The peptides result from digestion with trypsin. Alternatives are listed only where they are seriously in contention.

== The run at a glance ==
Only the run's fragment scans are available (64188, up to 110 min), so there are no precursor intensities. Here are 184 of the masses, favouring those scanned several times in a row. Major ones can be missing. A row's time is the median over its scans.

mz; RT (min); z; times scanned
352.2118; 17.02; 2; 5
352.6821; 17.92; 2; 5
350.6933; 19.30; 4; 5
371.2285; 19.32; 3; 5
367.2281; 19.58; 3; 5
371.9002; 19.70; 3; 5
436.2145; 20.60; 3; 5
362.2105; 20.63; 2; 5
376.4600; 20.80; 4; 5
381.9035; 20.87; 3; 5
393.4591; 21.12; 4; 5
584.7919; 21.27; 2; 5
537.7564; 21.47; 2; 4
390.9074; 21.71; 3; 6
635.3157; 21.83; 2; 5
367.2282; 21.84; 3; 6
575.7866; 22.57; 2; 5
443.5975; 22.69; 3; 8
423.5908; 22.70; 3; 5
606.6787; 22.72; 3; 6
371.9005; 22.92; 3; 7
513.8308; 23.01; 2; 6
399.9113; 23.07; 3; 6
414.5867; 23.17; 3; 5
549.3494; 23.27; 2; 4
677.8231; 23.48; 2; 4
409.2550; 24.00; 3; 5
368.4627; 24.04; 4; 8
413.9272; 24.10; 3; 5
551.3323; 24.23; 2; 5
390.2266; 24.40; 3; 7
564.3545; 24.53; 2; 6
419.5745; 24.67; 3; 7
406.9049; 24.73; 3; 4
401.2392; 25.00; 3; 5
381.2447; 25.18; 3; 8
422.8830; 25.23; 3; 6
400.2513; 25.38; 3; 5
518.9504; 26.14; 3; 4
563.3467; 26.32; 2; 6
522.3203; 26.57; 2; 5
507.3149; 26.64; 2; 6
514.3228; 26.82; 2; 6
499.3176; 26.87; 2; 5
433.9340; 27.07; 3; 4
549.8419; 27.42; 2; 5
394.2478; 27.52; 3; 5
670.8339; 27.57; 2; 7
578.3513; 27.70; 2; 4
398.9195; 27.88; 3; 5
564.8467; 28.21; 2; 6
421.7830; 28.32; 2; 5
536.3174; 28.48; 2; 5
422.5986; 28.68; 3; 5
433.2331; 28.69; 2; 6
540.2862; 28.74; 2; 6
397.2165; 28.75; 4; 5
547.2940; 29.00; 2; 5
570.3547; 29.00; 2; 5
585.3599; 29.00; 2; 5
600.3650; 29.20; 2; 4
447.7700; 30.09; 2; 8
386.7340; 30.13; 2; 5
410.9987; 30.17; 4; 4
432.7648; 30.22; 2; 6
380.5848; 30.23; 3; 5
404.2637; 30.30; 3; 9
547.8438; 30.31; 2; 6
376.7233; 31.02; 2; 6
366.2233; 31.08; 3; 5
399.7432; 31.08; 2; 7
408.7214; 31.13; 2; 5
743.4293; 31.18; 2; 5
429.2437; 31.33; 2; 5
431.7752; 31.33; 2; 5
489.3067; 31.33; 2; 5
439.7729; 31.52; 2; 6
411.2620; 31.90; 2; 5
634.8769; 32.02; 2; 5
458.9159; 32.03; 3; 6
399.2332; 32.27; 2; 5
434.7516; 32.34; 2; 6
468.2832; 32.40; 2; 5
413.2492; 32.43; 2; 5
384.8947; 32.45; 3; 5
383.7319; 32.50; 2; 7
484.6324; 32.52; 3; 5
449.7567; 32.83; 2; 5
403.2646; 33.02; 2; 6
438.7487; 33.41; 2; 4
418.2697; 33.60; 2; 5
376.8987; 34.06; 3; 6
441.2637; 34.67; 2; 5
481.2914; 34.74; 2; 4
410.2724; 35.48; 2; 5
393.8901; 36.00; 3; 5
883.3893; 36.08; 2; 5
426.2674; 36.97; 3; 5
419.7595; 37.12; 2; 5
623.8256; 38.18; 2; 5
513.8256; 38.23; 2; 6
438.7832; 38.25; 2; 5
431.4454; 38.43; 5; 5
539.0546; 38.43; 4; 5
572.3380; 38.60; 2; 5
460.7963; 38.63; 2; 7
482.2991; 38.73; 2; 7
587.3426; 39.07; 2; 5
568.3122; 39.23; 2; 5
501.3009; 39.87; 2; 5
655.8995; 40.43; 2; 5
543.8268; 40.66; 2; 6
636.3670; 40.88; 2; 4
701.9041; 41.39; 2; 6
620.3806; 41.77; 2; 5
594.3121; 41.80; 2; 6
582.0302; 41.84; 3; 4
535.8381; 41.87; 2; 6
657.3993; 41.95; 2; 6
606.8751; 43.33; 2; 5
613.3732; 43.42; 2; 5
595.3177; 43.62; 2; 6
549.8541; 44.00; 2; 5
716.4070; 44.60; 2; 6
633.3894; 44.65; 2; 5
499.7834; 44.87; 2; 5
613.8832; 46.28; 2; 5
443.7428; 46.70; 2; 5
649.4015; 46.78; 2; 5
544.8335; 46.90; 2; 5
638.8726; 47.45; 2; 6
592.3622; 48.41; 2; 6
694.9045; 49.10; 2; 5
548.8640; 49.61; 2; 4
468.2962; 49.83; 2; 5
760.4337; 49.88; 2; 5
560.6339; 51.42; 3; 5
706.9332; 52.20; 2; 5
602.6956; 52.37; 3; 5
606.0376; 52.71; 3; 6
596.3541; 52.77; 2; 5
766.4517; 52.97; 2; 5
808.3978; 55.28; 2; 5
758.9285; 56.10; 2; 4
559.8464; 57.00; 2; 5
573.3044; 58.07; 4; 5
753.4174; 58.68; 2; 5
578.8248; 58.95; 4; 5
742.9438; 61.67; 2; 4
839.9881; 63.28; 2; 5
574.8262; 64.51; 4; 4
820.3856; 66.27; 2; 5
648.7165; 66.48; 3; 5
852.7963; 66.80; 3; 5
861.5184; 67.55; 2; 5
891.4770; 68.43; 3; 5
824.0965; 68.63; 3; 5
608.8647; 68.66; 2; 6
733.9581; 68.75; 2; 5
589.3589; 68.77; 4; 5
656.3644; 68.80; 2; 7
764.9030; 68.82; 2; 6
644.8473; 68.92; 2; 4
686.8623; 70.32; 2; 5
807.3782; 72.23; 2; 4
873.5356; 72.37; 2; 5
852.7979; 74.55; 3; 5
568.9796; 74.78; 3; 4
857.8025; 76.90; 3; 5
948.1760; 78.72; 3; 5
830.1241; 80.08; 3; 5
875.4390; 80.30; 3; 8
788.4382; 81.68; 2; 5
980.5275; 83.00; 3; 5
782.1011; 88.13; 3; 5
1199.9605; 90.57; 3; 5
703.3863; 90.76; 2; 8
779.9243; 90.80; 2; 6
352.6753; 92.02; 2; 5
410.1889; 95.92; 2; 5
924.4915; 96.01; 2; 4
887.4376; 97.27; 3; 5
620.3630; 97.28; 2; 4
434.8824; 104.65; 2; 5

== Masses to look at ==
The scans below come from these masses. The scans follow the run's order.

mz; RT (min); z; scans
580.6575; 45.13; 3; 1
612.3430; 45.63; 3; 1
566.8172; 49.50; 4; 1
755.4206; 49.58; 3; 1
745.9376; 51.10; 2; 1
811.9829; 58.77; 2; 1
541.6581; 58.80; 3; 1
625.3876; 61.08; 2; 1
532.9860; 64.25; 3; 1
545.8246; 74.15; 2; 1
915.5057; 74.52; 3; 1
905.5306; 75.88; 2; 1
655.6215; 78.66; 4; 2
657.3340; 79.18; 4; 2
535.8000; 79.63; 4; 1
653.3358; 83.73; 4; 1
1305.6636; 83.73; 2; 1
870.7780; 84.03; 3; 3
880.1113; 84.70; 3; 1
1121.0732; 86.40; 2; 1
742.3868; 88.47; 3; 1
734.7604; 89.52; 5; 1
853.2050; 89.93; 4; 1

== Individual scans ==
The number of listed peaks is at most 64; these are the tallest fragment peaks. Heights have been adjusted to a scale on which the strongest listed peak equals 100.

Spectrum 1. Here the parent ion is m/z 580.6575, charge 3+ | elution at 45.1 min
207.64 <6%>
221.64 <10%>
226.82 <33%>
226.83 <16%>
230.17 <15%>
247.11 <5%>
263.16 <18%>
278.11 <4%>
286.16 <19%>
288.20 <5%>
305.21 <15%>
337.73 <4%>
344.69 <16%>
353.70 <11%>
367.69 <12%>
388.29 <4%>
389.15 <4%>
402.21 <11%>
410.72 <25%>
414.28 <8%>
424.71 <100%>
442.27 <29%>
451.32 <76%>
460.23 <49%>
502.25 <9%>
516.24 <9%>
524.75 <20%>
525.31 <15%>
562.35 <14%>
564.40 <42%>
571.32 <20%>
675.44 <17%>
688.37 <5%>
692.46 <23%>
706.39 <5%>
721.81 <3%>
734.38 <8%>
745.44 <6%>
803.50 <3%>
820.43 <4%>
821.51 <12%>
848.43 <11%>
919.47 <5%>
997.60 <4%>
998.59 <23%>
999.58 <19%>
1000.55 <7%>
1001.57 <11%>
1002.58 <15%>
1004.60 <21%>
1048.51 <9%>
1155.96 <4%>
First choice: (tmtpro)-HT(fo)YNAEQLK(tmtpro) 85%; else none of these 15%
Fragment ions:
221.64  b(1)++
278.11  YN internal
286.16  b(2)++
305.21  whole tag
367.69  b(3)++
414.28  a(1)+
424.71  b(4)++
442.27  b(1)+
451.32  y(1)+
460.23  b(5)++
516.24  b(6)-NH3++
524.75  b(6)++
564.40  y(2)+
571.32  b(2)+
675.44  y(3)-NH3+
692.46  y(3)+
706.39  a(3)+
734.38  b(3)+
803.50  y(4)-H2O+
820.43  a(4)+
821.51  y(4)+
848.43  b(4)+
919.47  b(5)+
1048.51  b(6)+

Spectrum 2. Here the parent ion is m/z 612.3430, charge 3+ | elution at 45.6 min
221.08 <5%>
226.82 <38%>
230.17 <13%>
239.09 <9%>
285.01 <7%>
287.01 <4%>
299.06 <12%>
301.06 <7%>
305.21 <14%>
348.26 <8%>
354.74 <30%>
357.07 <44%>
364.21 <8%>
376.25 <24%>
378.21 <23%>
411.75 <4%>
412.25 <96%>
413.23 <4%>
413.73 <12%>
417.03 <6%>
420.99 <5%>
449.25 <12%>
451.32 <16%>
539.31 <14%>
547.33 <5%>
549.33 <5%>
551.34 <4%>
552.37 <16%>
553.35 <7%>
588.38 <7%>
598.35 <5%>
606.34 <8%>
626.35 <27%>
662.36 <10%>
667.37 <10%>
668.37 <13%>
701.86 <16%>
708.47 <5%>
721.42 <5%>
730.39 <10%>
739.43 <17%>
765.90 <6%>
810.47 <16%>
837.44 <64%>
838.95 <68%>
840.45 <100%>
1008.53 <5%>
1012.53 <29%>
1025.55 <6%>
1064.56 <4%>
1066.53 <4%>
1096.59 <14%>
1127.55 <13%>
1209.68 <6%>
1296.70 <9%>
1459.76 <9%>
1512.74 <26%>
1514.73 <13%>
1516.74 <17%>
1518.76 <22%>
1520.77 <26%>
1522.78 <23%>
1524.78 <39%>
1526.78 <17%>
First choice: (tmtpro)-AYSIASDDRTK(tmtpro) 99%
Fragment ions:
305.21  whole tag
348.26  a(1)+
354.74  y(3)++
376.25  b(1)+
412.25  y(4)++
451.32  y(1)+
539.31  b(2)+
552.37  y(2)+
598.35  a(3)+
606.34  parent-H2O+++
626.35  b(3)+
708.47  y(3)+
721.42  b(4)-H2O+
730.39  y(10)++
739.43  b(4)+
810.47  b(5)+
1008.53  y(6)-NH3+
1012.53  b(7)+
1025.55  y(6)+
1096.59  y(7)+
1127.55  b(8)+
1209.68  y(8)+
1296.70  y(9)+
1459.76  y(10)+

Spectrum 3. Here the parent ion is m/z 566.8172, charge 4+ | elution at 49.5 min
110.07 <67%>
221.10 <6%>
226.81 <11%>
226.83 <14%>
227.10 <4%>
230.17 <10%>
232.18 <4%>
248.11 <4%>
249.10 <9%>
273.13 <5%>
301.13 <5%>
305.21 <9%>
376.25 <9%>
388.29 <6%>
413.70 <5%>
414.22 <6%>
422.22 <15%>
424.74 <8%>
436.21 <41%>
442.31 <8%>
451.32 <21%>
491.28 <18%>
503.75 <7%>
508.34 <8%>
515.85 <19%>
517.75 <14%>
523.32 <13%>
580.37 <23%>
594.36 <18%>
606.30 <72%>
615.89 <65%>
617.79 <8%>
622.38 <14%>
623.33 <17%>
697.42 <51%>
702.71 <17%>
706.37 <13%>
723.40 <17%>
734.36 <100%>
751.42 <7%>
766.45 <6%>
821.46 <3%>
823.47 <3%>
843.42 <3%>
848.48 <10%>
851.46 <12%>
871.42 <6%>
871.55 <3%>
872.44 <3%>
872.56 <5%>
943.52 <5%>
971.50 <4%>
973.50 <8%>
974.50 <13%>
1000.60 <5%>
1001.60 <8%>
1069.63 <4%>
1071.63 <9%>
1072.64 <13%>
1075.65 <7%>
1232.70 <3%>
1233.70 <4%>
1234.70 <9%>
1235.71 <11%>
First choice: (tmtpro)-ADDQHYAEFK(tmtpro)K(tmtpro) 99%
Fragment ions:
110.07  H immonium
273.13  HY-CO internal
301.13  HY internal
305.21  whole tag
376.25  b(1)+
436.21  b(5)++
442.31  y(2)++
451.32  y(1)+
491.28  b(2)+
515.85  y(3)++
517.75  b(6)++
580.37  y(4)++
606.30  b(3)+
615.89  y(5)++
617.79  b(8)++
697.42  y(6)++
706.37  a(4)+
734.36  b(4)+
821.46  y(8)-NH3++
843.42  a(5)+
871.42  b(5)+
Likely co-fragmented peptide: (tmtpro)-FAAEQPENGK(tmtpro) (3+, m/z 566.98): y(2)+ 508.34, b(2)+ 523.32, b(3)+ 594.36, y(3)+ 622.38, b(4)+ 723.40, y(4)+ 751.42, y(5)+ 848.48, b(5)+ 851.46

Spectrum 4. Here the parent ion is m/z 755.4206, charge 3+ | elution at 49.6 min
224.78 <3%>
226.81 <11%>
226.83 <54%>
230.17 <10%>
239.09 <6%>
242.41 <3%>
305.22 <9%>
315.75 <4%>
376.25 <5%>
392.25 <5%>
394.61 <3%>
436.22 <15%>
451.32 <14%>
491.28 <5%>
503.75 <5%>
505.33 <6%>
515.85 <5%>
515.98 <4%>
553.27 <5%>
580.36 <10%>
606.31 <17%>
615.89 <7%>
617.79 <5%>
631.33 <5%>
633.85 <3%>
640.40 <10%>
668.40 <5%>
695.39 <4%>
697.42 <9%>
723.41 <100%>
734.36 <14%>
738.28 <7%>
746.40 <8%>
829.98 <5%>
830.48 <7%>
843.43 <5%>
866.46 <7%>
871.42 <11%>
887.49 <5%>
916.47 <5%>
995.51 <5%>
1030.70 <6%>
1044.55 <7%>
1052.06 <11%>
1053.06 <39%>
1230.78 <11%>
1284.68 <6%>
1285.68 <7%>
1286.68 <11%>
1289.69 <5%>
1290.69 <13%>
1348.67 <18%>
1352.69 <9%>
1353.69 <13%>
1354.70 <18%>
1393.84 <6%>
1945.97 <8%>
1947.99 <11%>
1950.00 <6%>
Same neutral mass as scan 3, in a different charge state and at about the same time. Recurring here: scan 3's b(4)+, b(5)+, b(5)++, b(8)++, y(1)+, y(3)++, y(5)++ and y(6)++.
First choice: (tmtpro)-ADDQHYAEFK(tmtpro)K(tmtpro) 99%
Fragment ions:
305.22  whole tag
376.25  b(1)+
436.22  b(5)++
451.32  y(1)+
491.28  b(2)+
515.85  y(3)++
553.27  b(7)++
606.31  b(3)+
615.89  y(5)++
617.79  b(8)++
697.42  y(6)++
734.36  b(4)+
829.98  y(8)++
830.48  y(8)++ iso1
843.43  a(5)+
871.42  b(5)+
887.49  y(9)++
1230.78  y(5)+
1393.84  y(6)+

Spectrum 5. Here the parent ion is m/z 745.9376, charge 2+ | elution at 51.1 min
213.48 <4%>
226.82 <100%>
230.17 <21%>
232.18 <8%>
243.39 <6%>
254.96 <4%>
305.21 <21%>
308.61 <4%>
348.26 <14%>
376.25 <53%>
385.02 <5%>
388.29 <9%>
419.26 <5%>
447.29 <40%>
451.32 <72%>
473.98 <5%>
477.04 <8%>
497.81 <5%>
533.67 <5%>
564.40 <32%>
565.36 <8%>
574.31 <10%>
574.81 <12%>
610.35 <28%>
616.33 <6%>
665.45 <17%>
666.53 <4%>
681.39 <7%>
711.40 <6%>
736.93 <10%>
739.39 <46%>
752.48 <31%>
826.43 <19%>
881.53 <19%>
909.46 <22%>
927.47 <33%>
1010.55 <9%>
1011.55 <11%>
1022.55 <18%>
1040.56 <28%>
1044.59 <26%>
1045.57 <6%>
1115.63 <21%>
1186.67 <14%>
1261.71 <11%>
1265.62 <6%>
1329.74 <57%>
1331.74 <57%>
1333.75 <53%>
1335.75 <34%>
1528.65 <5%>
First choice: (tmtpro)-AAYESTIK(tmtpro) 99%
Fragment ions:
305.21  whole tag
348.26  a(1)+
376.25  b(1)+
447.29  b(2)+
451.32  y(1)+
564.40  y(2)+
610.35  b(3)+
665.45  y(3)+
711.40  a(4)+
736.93  parent-H2O++
739.39  b(4)+
752.48  y(4)+
826.43  b(5)+
881.53  y(5)+
909.46  b(6)-H2O+
927.47  b(6)+
1022.55  b(7)-H2O+
1040.56  b(7)+
1044.59  y(6)+
1115.63  y(7)+

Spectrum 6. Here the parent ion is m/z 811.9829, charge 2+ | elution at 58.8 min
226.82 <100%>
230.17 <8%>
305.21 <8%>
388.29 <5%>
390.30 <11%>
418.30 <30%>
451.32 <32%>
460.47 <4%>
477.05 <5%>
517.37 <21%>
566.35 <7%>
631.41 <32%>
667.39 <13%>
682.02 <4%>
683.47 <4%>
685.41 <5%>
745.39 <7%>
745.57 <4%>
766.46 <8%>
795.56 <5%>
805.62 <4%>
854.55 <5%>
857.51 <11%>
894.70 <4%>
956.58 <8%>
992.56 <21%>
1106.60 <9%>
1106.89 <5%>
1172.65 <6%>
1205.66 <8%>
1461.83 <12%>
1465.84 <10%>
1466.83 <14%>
First choice: (tmtpro)-IVNPEVTDK(tmtpro) 99%
Fragment ions:
305.21  whole tag
390.30  a(1)+
418.30  b(1)+
451.32  y(1)+
517.37  b(2)+
566.35  y(2)+
631.41  b(3)+
667.39  y(3)+
766.46  y(4)+
857.51  b(5)+
956.58  b(6)+
992.56  y(6)+
1106.60  y(7)+
1172.65  b(8)+
1205.66  y(8)+

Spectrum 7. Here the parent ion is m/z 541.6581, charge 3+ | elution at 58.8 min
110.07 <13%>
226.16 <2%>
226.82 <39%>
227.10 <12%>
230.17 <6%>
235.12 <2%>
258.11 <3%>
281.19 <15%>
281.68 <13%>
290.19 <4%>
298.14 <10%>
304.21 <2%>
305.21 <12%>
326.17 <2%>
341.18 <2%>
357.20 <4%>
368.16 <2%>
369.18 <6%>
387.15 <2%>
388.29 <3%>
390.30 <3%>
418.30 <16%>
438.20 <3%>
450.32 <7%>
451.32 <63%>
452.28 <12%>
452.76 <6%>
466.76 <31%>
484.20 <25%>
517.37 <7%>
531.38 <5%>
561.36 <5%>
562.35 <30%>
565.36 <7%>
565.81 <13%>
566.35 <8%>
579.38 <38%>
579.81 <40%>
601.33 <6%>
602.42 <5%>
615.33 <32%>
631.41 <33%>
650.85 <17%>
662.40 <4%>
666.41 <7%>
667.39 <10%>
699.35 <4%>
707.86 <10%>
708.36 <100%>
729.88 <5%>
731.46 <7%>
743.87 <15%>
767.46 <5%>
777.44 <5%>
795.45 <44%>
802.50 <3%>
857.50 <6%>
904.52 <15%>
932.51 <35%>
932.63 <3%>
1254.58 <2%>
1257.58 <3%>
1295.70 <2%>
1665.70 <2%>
The same neutral mass as scan 6, in a different charge state and at about the same time. The peaks in common include scan 6's b(1)+, b(2)+, b(3)+, b(5)+, y(1)+, y(2)+ and y(3)+.
First choice: (tmtpro)-IVNPEVTDK(tmtpro) 99%
Fragment ions:
226.16  y(1)++
305.21  whole tag
390.30  a(1)+
418.30  b(1)+
451.32  y(1)+
517.37  b(2)+
566.35  y(2)+
631.41  b(3)+
667.39  y(3)+
857.50  b(5)+

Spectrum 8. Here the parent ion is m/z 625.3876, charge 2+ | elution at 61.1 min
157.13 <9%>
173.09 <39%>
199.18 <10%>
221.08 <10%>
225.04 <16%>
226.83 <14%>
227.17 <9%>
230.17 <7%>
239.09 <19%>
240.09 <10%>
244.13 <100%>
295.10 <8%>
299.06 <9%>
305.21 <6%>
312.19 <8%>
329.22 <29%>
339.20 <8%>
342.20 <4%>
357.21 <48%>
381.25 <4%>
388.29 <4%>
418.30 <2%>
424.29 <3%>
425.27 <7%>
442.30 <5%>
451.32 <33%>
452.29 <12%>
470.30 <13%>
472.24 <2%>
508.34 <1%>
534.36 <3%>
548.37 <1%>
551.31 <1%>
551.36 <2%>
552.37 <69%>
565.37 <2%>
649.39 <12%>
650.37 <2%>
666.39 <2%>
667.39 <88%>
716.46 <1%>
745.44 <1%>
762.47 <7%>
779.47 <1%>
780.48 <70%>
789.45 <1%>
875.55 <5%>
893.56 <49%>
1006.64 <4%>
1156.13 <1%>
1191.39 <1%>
First choice: TAAILLDTK(tmtpro) 99%
Fragment ions:
173.09  b(2)+
199.18  IL-CO internal
227.17  IL internal
244.13  b(3)+
305.21  whole tag
329.22  a(4)+
339.20  b(4)-H2O+
342.20  LLD internal
357.21  b(4)+
442.30  a(5)+
451.32  y(1)+
452.29  b(5)-H2O+
470.30  b(5)+
534.36  y(2)-H2O+
552.37  y(2)+
565.37  b(6)-H2O+
649.39  y(3)-H2O+
667.39  y(3)+
762.47  y(4)-H2O+
780.48  y(4)+
875.55  y(5)-H2O+
893.56  y(5)+
1006.64  y(6)+

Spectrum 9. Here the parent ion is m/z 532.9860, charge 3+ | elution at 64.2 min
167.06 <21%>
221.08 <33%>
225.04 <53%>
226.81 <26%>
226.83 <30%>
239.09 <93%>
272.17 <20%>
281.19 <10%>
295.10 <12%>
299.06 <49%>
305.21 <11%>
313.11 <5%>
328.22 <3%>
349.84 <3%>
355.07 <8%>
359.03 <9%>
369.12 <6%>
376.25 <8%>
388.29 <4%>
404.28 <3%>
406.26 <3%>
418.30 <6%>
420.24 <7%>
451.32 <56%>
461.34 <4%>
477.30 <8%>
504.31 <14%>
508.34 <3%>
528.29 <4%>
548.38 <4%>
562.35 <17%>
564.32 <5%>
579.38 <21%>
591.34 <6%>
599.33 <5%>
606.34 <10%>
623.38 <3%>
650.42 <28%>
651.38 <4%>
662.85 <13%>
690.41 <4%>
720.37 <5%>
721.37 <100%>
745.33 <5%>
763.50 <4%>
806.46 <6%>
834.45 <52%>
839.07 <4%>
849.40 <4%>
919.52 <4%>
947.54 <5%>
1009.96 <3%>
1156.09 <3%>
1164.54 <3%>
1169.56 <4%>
First choice: (tmtpro)-TAEDLLAQK(tmtpro) 99%
Fragment ions:
305.21  whole tag
406.26  b(1)+
451.32  y(1)+
477.30  b(2)+
562.35  y(2)-NH3+
579.38  y(2)+
606.34  b(3)+
650.42  y(3)+
721.37  b(4)+
763.50  y(4)+
806.46  a(5)+
834.45  b(5)+
947.54  b(6)+

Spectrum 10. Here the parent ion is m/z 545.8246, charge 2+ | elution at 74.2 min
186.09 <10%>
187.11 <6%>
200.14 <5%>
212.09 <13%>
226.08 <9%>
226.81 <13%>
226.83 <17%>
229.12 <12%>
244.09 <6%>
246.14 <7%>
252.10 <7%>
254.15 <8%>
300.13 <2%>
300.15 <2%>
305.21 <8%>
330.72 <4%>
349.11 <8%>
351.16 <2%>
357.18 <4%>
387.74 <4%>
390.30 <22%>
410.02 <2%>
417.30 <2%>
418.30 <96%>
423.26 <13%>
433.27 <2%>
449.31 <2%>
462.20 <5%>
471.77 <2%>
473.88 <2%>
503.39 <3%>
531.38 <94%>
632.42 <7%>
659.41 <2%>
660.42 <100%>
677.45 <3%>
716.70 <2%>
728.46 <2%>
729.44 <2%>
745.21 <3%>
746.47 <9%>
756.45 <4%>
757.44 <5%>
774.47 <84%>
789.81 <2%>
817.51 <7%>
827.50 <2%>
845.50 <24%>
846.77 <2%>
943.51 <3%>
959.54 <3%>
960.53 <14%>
First choice: (tmtpro)-ILENANL 85%; else none of these 15%
Fragment ions:
186.09  NA internal
226.08  EN-H2O internal
229.12  y(2)-NH3+
244.09  EN internal
246.14  y(2)+
300.13  NAN internal
300.15  y(3)-NH3+
305.21  whole tag
357.18  LEN internal
390.30  a(1)+
418.30  b(1)+
503.39  a(2)+
531.38  b(2)+
632.42  a(3)+
660.42  b(3)+
746.47  a(4)+
756.45  b(4)-H2O+
757.44  b(4)-NH3+
774.47  b(4)+
817.51  a(5)+
827.50  b(5)-H2O+
845.50  b(5)+
959.54  b(6)+

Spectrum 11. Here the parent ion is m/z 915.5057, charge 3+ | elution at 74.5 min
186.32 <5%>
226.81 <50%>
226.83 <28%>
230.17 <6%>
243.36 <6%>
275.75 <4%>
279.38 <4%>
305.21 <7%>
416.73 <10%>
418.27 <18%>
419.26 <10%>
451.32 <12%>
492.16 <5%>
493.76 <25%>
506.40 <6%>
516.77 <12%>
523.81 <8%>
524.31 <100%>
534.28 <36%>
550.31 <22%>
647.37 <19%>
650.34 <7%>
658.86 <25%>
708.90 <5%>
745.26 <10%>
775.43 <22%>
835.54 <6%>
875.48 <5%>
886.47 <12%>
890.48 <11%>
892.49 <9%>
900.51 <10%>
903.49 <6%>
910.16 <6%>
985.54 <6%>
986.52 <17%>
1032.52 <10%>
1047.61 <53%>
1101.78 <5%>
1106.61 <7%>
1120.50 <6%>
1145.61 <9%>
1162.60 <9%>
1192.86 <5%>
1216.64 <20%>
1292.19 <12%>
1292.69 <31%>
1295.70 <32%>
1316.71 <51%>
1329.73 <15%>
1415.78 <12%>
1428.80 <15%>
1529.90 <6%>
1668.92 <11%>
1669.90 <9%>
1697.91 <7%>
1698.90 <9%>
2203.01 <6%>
First choice: (tmtpro)-NDLQGAT(fo)LAIVPGDPDRVEK(tmtpro) 90%
Fragment ions:
305.21  whole tag
418.27  y(4)++
419.26  b(1)+
451.32  y(1)+
524.31  y(6)++
534.28  b(2)+
647.37  b(3)+
650.34  y(9)-NH3++
658.86  y(9)++
775.43  b(4)+
835.54  y(4)+
903.49  b(6)+
985.54  y(16)++
1032.52  b(7)+
1047.61  y(6)+
1145.61  b(8)+
1216.64  b(9)+
1316.71  y(9)+
1329.73  b(10)+
1415.78  y(10)+
1428.80  b(11)+
1669.90  a(14)+
1697.91  b(14)+

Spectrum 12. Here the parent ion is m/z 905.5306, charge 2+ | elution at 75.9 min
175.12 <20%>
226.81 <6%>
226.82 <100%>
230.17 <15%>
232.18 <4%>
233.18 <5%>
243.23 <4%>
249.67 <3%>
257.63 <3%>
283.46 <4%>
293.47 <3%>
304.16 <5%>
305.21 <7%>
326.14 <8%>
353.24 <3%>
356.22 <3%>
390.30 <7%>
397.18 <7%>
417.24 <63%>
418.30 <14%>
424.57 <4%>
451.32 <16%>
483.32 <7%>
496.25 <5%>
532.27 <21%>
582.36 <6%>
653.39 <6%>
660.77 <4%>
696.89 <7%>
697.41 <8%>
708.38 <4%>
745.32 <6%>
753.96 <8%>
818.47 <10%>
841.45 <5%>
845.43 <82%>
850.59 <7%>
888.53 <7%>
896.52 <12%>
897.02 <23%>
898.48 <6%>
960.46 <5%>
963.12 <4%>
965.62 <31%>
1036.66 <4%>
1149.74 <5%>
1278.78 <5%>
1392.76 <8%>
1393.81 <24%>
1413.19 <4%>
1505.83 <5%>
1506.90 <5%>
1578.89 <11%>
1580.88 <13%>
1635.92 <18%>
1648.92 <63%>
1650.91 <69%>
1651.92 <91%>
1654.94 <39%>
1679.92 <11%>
First choice: (tmtpro)-LK(tmtpro)DALEDLER 99%
Fragment ions:
175.12  y(1)+
304.16  y(2)+
305.21  whole tag
390.30  a(1)+
417.24  y(3)+
418.30  b(1)+
532.27  y(4)+
696.89  y(9)++
697.41  b(7)++
753.96  b(8)++
818.47  b(9)++
845.43  y(7)+
850.59  b(2)+
896.52  parent-H2O++
897.02  parent-NH3++
960.46  y(8)+
965.62  b(3)+
1036.66  b(4)+
1149.74  b(5)+
1278.78  b(6)+
1392.76  y(9)+
1393.81  b(7)+
1506.90  b(8)+
1635.92  b(9)+

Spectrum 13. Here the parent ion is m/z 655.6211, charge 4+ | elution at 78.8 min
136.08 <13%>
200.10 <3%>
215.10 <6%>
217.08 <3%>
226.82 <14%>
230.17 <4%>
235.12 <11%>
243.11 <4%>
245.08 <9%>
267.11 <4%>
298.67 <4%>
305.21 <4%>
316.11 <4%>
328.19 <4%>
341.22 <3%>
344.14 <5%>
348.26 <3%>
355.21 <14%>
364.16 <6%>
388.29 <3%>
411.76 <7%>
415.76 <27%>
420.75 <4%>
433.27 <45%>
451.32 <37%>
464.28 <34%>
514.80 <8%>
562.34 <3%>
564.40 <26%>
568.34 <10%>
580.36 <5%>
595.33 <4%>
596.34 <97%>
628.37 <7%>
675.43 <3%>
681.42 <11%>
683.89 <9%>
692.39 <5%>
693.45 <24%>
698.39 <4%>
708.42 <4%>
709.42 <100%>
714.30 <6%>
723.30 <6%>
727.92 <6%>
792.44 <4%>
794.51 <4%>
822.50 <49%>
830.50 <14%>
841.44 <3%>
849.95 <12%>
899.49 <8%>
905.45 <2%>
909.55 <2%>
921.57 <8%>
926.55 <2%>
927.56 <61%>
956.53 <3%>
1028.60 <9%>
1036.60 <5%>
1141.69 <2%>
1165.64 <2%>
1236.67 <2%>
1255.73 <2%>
First choice: (tmtpro)-QYLIVDEAQNLTPHEIK(tmtpro) 99%
Fragment ions:
136.08  Y immonium
200.10  AQ internal
215.10  VD internal
217.08  DE-CO internal
235.12  PH internal
243.11  QN internal
245.08  DE internal
267.11  HE internal
305.21  whole tag
316.11  DEA internal
328.19  IVD internal
344.14  VDE internal
364.16  PHE internal
415.76  y(4)++
433.27  b(1)+
451.32  y(1)+
464.28  y(5)++
514.80  y(6)++
562.34  y(7)-H2O++
564.40  y(2)+
568.34  a(2)+
596.34  b(2)+
628.37  y(8)++
675.43  y(3)-H2O+
681.42  a(3)+
683.89  y(9)-NH3++
692.39  y(9)++
693.45  y(3)+
709.42  b(3)+
727.92  y(10)++
792.44  y(11)++
794.51  a(4)+
822.50  b(4)+
830.50  y(4)+
841.44  y(12)-NH3++
849.95  y(12)++
899.49  y(13)++
909.55  y(5)-H2O+
921.57  b(5)+
927.56  y(5)+
1028.60  y(6)+
1036.60  b(6)+
1141.69  y(7)+
1165.64  b(7)+
1236.67  b(8)+
1255.73  y(8)+

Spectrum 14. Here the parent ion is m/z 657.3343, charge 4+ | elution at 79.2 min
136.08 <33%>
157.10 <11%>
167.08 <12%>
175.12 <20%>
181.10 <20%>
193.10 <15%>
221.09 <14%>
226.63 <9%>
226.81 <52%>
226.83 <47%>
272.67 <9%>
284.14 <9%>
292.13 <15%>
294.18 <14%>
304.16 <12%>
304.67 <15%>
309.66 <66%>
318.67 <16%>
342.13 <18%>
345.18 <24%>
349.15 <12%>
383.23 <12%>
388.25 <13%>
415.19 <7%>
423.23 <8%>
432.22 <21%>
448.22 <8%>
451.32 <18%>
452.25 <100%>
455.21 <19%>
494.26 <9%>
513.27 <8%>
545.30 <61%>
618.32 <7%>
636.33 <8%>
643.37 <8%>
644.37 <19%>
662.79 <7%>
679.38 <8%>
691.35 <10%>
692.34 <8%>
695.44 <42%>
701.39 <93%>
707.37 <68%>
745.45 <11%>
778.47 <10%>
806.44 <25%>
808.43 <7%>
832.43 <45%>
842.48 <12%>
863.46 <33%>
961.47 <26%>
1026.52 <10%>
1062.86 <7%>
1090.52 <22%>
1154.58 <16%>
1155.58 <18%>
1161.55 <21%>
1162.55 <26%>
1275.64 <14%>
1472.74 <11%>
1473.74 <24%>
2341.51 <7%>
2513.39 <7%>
First choice: (tmtpro)-M(ox)PSAVGYQPTLAEEMGVLQER 99%
Fragment ions:
136.08  Y immonium
157.10  VG internal
175.12  y(1)+
193.10  GY-CO internal
221.09  GY internal
292.13  YQ internal
304.16  y(2)+
349.15  GYQ internal
383.23  PTLA internal
415.19  y(3)-NH3+
448.22  VGYQ internal
452.25  b(1)+
545.30  y(4)+
618.32  b(3)-H2O+
636.33  b(3)+
643.37  b(4)-CH4SO+
644.37  y(5)+
679.38  a(4)+
701.39  y(6)+
707.37  b(4)+
806.44  b(5)+
832.43  y(7)+
863.46  b(6)+
961.47  y(8)+
1026.52  b(7)+
1090.52  y(9)+
1154.58  b(8)+
1155.58  b(8)+ iso1
1161.55  y(10)+
1162.55  y(10)+ iso1
1472.74  y(13)+

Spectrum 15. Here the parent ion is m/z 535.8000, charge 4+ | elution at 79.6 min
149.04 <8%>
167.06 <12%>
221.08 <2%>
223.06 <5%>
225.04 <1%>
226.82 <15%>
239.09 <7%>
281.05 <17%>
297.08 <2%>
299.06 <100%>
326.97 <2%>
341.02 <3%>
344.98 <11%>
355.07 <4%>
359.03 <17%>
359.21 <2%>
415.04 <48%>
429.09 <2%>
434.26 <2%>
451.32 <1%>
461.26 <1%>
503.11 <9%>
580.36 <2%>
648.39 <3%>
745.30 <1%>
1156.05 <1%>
First choice: (tmtpro)-ETLLESELFGHEK(tmtpro) 90%
Fragment ions:
359.21  y(3)++
434.26  b(1)+
451.32  y(1)+
461.26  y(5)++
580.36  y(2)+
648.39  b(3)+

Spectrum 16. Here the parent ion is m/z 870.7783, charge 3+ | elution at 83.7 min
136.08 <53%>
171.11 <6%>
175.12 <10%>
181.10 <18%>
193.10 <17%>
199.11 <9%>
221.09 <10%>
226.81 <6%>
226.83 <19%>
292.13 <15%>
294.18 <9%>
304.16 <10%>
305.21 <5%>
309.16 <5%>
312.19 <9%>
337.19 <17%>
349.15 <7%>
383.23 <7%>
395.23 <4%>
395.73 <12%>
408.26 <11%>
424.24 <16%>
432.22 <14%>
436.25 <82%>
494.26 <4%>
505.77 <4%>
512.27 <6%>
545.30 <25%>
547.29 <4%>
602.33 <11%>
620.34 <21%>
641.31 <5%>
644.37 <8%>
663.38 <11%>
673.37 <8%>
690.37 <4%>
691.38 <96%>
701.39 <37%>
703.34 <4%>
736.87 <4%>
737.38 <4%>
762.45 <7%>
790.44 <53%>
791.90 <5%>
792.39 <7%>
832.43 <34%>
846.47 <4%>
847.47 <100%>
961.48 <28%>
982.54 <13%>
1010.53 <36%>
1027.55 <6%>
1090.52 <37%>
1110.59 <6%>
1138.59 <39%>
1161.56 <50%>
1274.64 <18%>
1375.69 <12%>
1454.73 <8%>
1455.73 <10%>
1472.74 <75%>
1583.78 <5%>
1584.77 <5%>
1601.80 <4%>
Compared with scan 14, the neutral mass is about 16.00 Da lighter. Recurring here: scan 14's y(4)+, y(5)+, y(6)+, y(7)+, y(8)+, y(9)+, y(10)+ and y(13)+. Moved by the same mass: scan 14's b(1)+ to 436.25, b(3)+ to 620.34, b(4)+ to 691.38, b(5)+ to 790.44, b(6)+ to 847.47.
First choice: (tmtpro)-MPSAVGYQPTLAEEMGVLQER 99%
Fragment ions:
136.08  Y immonium
171.11  AV internal
175.12  y(1)+
181.10  PT-H2O internal
193.10  GY-CO internal
199.11  PT internal
221.09  GY internal
292.13  YQ internal
294.18  PTL-H2O internal
304.16  y(2)+
305.21  whole tag
312.19  PTL internal
349.15  GYQ internal
383.23  PTLA internal
408.26  a(1)+
432.22  y(3)+
436.25  b(1)+
512.27  PTLAE internal
545.30  y(4)+
602.33  b(3)-H2O+
620.34  b(3)+
641.31  PTLAEE internal
644.37  y(5)+
663.38  a(4)+
673.37  b(4)-H2O+
691.38  b(4)+
701.39  y(6)+
736.87  y(13)++
737.38  y(13)++ iso1
762.45  a(5)+
790.44  b(5)+
791.90  y(14)-H2O++
792.39  y(14)-NH3++
832.43  y(7)+
847.47  b(6)+
961.48  y(8)+
982.54  a(7)+
1010.53  b(7)+
1090.52  y(9)+
1110.59  a(8)+
1138.59  b(8)+
1161.56  y(10)+
1274.64  y(11)+
1375.69  y(12)+
1454.73  y(13)-H2O+
1455.73  y(13)-H2O+ iso1
1472.74  y(13)+
1583.78  y(14)-NH3+
1584.77  y(14)-NH3+ iso1

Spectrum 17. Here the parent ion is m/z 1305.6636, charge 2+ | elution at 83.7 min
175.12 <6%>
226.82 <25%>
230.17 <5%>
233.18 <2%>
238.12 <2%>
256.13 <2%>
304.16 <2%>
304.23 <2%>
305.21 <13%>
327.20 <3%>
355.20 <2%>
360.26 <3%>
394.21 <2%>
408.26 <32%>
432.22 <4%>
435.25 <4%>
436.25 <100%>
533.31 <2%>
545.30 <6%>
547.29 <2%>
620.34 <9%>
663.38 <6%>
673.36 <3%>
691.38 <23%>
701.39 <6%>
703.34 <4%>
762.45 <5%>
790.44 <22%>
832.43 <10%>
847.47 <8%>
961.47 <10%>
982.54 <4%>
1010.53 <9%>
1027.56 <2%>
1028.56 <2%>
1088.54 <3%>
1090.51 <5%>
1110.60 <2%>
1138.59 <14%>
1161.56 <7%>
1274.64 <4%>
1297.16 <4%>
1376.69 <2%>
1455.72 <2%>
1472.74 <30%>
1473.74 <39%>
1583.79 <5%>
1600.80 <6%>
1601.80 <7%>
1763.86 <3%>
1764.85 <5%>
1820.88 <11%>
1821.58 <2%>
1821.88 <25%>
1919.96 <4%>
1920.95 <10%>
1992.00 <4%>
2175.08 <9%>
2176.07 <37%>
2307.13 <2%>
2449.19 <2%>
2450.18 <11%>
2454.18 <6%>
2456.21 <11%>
The same neutral mass as scan 16, at another charge and at about the same time. Recurring here: that scan's y(4)+, y(6)+, y(7)+, y(8)+, y(9)+, y(10)+, y(11)+ and y(13)+.
First choice: (tmtpro)-MPSAVGYQPTLAEEMGVLQER 99%
Fragment ions:
175.12  y(1)+
238.12  PSA-H2O internal
256.13  PSA internal
304.16  y(2)+
305.21  whole tag
355.20  PSAV internal
408.26  a(1)+
432.22  y(3)+
436.25  b(1)+
533.31  b(2)+
545.30  y(4)+
620.34  b(3)+
663.38  a(4)+
673.36  b(4)-H2O+
691.38  b(4)+
701.39  y(6)+
762.45  a(5)+
790.44  b(5)+
832.43  y(7)+
847.47  b(6)+
961.47  y(8)+
982.54  a(7)+
1010.53  b(7)+
1090.51  y(9)+
1110.60  a(8)+
1138.59  b(8)+
1161.56  y(10)+
1274.64  y(11)+
1297.16  parent-NH3++
1455.72  y(13)-NH3+
1472.74  y(13)+
1473.74  y(13)+ iso1
1600.80  y(14)+
1601.80  y(14)+ iso1
1763.86  y(15)+
1764.85  y(15)+ iso1
1820.88  y(16)+
1919.96  y(17)+
2175.08  y(20)+

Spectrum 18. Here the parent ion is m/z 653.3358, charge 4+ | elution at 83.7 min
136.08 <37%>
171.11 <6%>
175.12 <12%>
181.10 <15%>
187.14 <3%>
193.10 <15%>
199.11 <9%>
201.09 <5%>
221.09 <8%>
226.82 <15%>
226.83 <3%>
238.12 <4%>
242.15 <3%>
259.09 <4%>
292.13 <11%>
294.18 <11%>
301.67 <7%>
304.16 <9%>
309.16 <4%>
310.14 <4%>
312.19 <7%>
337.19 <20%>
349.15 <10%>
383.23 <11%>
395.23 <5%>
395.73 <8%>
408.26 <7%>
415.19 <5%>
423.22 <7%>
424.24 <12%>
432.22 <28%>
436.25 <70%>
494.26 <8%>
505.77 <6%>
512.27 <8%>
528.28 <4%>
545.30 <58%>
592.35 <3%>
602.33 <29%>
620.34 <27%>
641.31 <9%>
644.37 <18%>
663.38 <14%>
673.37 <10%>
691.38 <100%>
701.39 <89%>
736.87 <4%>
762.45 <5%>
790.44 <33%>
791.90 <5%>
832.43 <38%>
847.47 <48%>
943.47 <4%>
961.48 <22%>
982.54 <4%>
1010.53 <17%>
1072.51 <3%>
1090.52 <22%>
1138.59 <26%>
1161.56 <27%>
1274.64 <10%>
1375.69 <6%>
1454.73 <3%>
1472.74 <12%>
Same neutral mass as scan 16, in a different charge state and at about the same time. Recurring here: scan 16's y(7)+, y(8)+, y(9)+, y(10)+, y(11)+, y(12)+, y(13)+ and y(13)++.
First choice: (tmtpro)-MPSAVGYQPTLAEEMGVLQER 99%
Fragment ions:
136.08  Y immonium
171.11  AV internal
175.12  y(1)+
181.10  PT-H2O internal
193.10  GY-CO internal
199.11  PT internal
201.09  AE internal
221.09  GY internal
242.15  LQ internal
259.09  EE internal
292.13  YQ internal
294.18  PTL-H2O internal
304.16  y(2)+
312.19  PTL internal
349.15  GYQ internal
383.23  PTLA internal
408.26  a(1)+
415.19  y(3)-NH3+
432.22  y(3)+
436.25  b(1)+
512.27  PTLAE internal
528.28  y(4)-NH3+
545.30  y(4)+
592.35  a(3)+
602.33  b(3)-H2O+
620.34  b(3)+
641.31  PTLAEE internal
644.37  y(5)+
663.38  a(4)+
673.37  b(4)-H2O+
691.38  b(4)+
701.39  y(6)+
736.87  y(13)++
762.45  a(5)+
790.44  b(5)+
791.90  y(14)-H2O++
832.43  y(7)+
847.47  b(6)+
943.47  y(8)-H2O+
961.48  y(8)+
982.54  a(7)+
1010.53  b(7)+
1072.51  y(9)-H2O+
1090.52  y(9)+
1138.59  b(8)+
1161.56  y(10)+
1274.64  y(11)+
1375.69  y(12)+
1454.73  y(13)-H2O+
1472.74  y(13)+

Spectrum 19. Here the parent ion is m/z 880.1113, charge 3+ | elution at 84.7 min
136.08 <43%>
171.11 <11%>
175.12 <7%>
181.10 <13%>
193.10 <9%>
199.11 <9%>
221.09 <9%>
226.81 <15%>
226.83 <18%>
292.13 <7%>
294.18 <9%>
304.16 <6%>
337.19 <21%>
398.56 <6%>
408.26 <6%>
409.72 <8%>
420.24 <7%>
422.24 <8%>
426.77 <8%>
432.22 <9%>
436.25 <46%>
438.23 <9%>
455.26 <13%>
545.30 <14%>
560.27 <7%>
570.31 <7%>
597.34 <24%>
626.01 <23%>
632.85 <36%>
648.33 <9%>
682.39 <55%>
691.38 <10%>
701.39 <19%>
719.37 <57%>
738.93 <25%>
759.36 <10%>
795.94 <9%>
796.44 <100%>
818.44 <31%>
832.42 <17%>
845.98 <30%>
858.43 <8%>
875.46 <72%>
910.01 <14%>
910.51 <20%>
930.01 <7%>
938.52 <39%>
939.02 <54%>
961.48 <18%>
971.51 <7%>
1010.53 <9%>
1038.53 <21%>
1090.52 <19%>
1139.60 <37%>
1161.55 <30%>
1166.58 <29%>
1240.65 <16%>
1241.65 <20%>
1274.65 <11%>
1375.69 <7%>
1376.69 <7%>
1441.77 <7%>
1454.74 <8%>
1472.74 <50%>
Compared with scan 18, the neutral mass is about 28.00 Da heavier. Shared peaks include that scan's y(4)+, y(6)+, y(8)+, y(9)+, y(10)+, y(11)+, y(12)+ and y(13)+. Moved by the same mass: scan 18's b(3)+ to 648.33, b(4)+ to 719.37, b(5)+ to 818.44, b(6)+ to 875.46, b(7)+ to 1038.53.
First choice: (tmtpro)-MPS(fo)AVGYQPTLAEEMGVLQER 90%
Fragment ions:
136.08  Y immonium
171.11  AV internal
175.12  y(1)+
181.10  PT-H2O internal
193.10  GY-CO internal
199.11  PT internal
221.09  GY internal
292.13  YQ internal
304.16  y(2)+
408.26  a(1)+
432.22  y(3)+
436.25  b(1)+
545.30  y(4)+
648.33  b(3)+
691.38  a(4)+
701.39  y(6)+
719.37  b(4)+
818.44  b(5)+
875.46  b(6)+
961.48  y(8)+
1010.53  a(7)+
1038.53  b(7)+
1090.52  y(9)+
1161.55  y(10)+
1166.58  b(8)+
1274.65  y(11)+
1375.69  y(12)+
1376.69  y(12)+ iso1
1454.74  y(13)-H2O+
1472.74  y(13)+

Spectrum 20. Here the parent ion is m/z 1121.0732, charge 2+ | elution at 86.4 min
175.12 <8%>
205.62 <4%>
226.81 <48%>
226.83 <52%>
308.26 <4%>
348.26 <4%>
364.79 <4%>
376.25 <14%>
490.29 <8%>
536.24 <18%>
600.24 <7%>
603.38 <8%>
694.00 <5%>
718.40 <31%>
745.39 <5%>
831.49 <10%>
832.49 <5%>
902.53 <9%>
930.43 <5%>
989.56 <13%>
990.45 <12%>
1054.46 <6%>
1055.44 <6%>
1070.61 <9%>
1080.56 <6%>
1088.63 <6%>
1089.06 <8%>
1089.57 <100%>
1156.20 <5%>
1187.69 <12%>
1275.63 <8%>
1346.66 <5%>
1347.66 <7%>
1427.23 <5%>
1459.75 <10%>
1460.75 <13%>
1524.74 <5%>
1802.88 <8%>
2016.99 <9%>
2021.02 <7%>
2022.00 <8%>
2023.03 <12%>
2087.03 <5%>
First choice: (tmtpro)-ANLDLASVVPELDM(ox)YDR 99%
Fragment ions:
175.12  y(1)+
348.26  a(1)+
376.25  b(1)+
490.29  b(2)+
536.24  y(4)-CH4SO+
600.24  y(4)+
603.38  b(3)+
718.40  b(4)+
831.49  b(5)+
902.53  b(6)+
989.56  b(7)+
990.45  y(8)-CH4SO+
1054.46  y(8)+
1070.61  b(8)-H2O+
1088.63  b(8)+
1187.69  b(9)+
1275.63  y(11)-CH4SO+
1346.66  y(12)-CH4SO+
1459.75  y(13)-CH4SO+
1460.75  y(13)-CH4SO+ iso1

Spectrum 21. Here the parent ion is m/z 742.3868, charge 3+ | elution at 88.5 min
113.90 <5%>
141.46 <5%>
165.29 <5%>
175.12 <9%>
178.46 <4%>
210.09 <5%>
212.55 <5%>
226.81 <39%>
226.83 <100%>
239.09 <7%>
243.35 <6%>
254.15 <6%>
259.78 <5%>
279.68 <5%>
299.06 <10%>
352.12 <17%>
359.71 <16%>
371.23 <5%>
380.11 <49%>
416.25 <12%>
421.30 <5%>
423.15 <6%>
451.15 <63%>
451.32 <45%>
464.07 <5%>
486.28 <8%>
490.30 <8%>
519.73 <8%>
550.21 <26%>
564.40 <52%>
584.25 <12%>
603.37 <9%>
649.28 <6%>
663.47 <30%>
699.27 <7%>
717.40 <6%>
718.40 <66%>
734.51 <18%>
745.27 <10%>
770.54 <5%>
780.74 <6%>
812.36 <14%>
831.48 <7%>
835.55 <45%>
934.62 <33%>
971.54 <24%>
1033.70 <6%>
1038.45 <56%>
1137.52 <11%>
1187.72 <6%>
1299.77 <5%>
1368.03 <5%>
Compared with scan 20, this peptide measures about 15.99 Da lighter. Shared peaks include that scan's b(2)+, b(3)+, b(4)+, b(5)+ and y(1)+. Moved by the same mass: scan 20's y(4)+ to 584.25, y(8)+ to 1038.45.
First choice: (tmtpro)-ANLDLASVVPELDMYDR 99%
Fragment ions:
175.12  y(1)+
371.23  LASV internal
490.30  b(2)+
519.73  y(8)++
584.25  y(4)+
603.37  b(3)+
699.27  y(5)+
718.40  b(4)+
812.36  y(6)+
831.48  b(5)+
971.54  b(7)-H2O+
1038.45  y(8)+
1137.52  y(9)+

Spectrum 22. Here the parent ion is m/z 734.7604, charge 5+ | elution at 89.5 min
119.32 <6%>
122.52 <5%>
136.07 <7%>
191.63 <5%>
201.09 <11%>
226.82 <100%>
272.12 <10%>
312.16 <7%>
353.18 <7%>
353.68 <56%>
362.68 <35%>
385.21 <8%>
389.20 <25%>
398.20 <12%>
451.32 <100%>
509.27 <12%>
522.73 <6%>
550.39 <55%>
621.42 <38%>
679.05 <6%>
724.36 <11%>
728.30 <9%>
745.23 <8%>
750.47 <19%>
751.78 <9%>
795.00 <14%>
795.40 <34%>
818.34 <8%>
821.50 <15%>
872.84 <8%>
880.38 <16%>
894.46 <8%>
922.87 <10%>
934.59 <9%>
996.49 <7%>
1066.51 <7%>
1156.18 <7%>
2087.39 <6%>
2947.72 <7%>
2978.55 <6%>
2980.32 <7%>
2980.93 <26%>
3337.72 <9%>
First choice: unknown

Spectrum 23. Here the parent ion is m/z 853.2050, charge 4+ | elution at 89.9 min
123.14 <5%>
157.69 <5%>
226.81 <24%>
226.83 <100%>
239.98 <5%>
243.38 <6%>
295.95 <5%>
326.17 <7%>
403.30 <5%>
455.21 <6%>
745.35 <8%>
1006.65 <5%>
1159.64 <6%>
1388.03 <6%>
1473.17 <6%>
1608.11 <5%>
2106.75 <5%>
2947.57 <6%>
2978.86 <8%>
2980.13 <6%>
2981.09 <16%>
First choice: unidentified

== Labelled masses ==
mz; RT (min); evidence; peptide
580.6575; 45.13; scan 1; (tmtpro)-HT(fo)YNAEQLK(tmtpro)
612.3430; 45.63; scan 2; (tmtpro)-AYSIASDDRTK(tmtpro)
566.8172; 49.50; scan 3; (tmtpro)-ADDQHYAEFK(tmtpro)K(tmtpro)
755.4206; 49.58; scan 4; (tmtpro)-ADDQHYAEFK(tmtpro)K(tmtpro)
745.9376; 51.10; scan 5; (tmtpro)-AAYESTIK(tmtpro)
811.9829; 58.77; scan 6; (tmtpro)-IVNPEVTDK(tmtpro)
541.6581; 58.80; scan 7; (tmtpro)-IVNPEVTDK(tmtpro)
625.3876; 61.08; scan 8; TAAILLDTK(tmtpro)
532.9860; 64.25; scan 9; (tmtpro)-TAEDLLAQK(tmtpro)
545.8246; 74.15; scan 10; (tmtpro)-ILENANL
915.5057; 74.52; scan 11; (tmtpro)-NDLQGAT(fo)LAIVPGDPDRVEK(tmtpro)
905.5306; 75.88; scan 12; (tmtpro)-LK(tmtpro)DALEDLER
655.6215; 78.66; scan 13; (tmtpro)-QYLIVDEAQNLTPHEIK(tmtpro)
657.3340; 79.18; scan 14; (tmtpro)-M(ox)PSAVGYQPTLAEEMGVLQER
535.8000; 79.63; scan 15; (tmtpro)-ETLLESELFGHEK(tmtpro)
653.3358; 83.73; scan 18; (tmtpro)-MPSAVGYQPTLAEEMGVLQER
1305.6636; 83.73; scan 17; (tmtpro)-MPSAVGYQPTLAEEMGVLQER
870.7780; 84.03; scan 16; (tmtpro)-MPSAVGYQPTLAEEMGVLQER
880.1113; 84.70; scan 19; (tmtpro)-MPS(fo)AVGYQPTLAEEMGVLQER
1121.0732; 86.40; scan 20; (tmtpro)-ANLDLASVVPELDM(ox)YDR
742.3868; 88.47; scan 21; (tmtpro)-ANLDLASVVPELDMYDR
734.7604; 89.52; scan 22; unassigned
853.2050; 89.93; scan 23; unassigned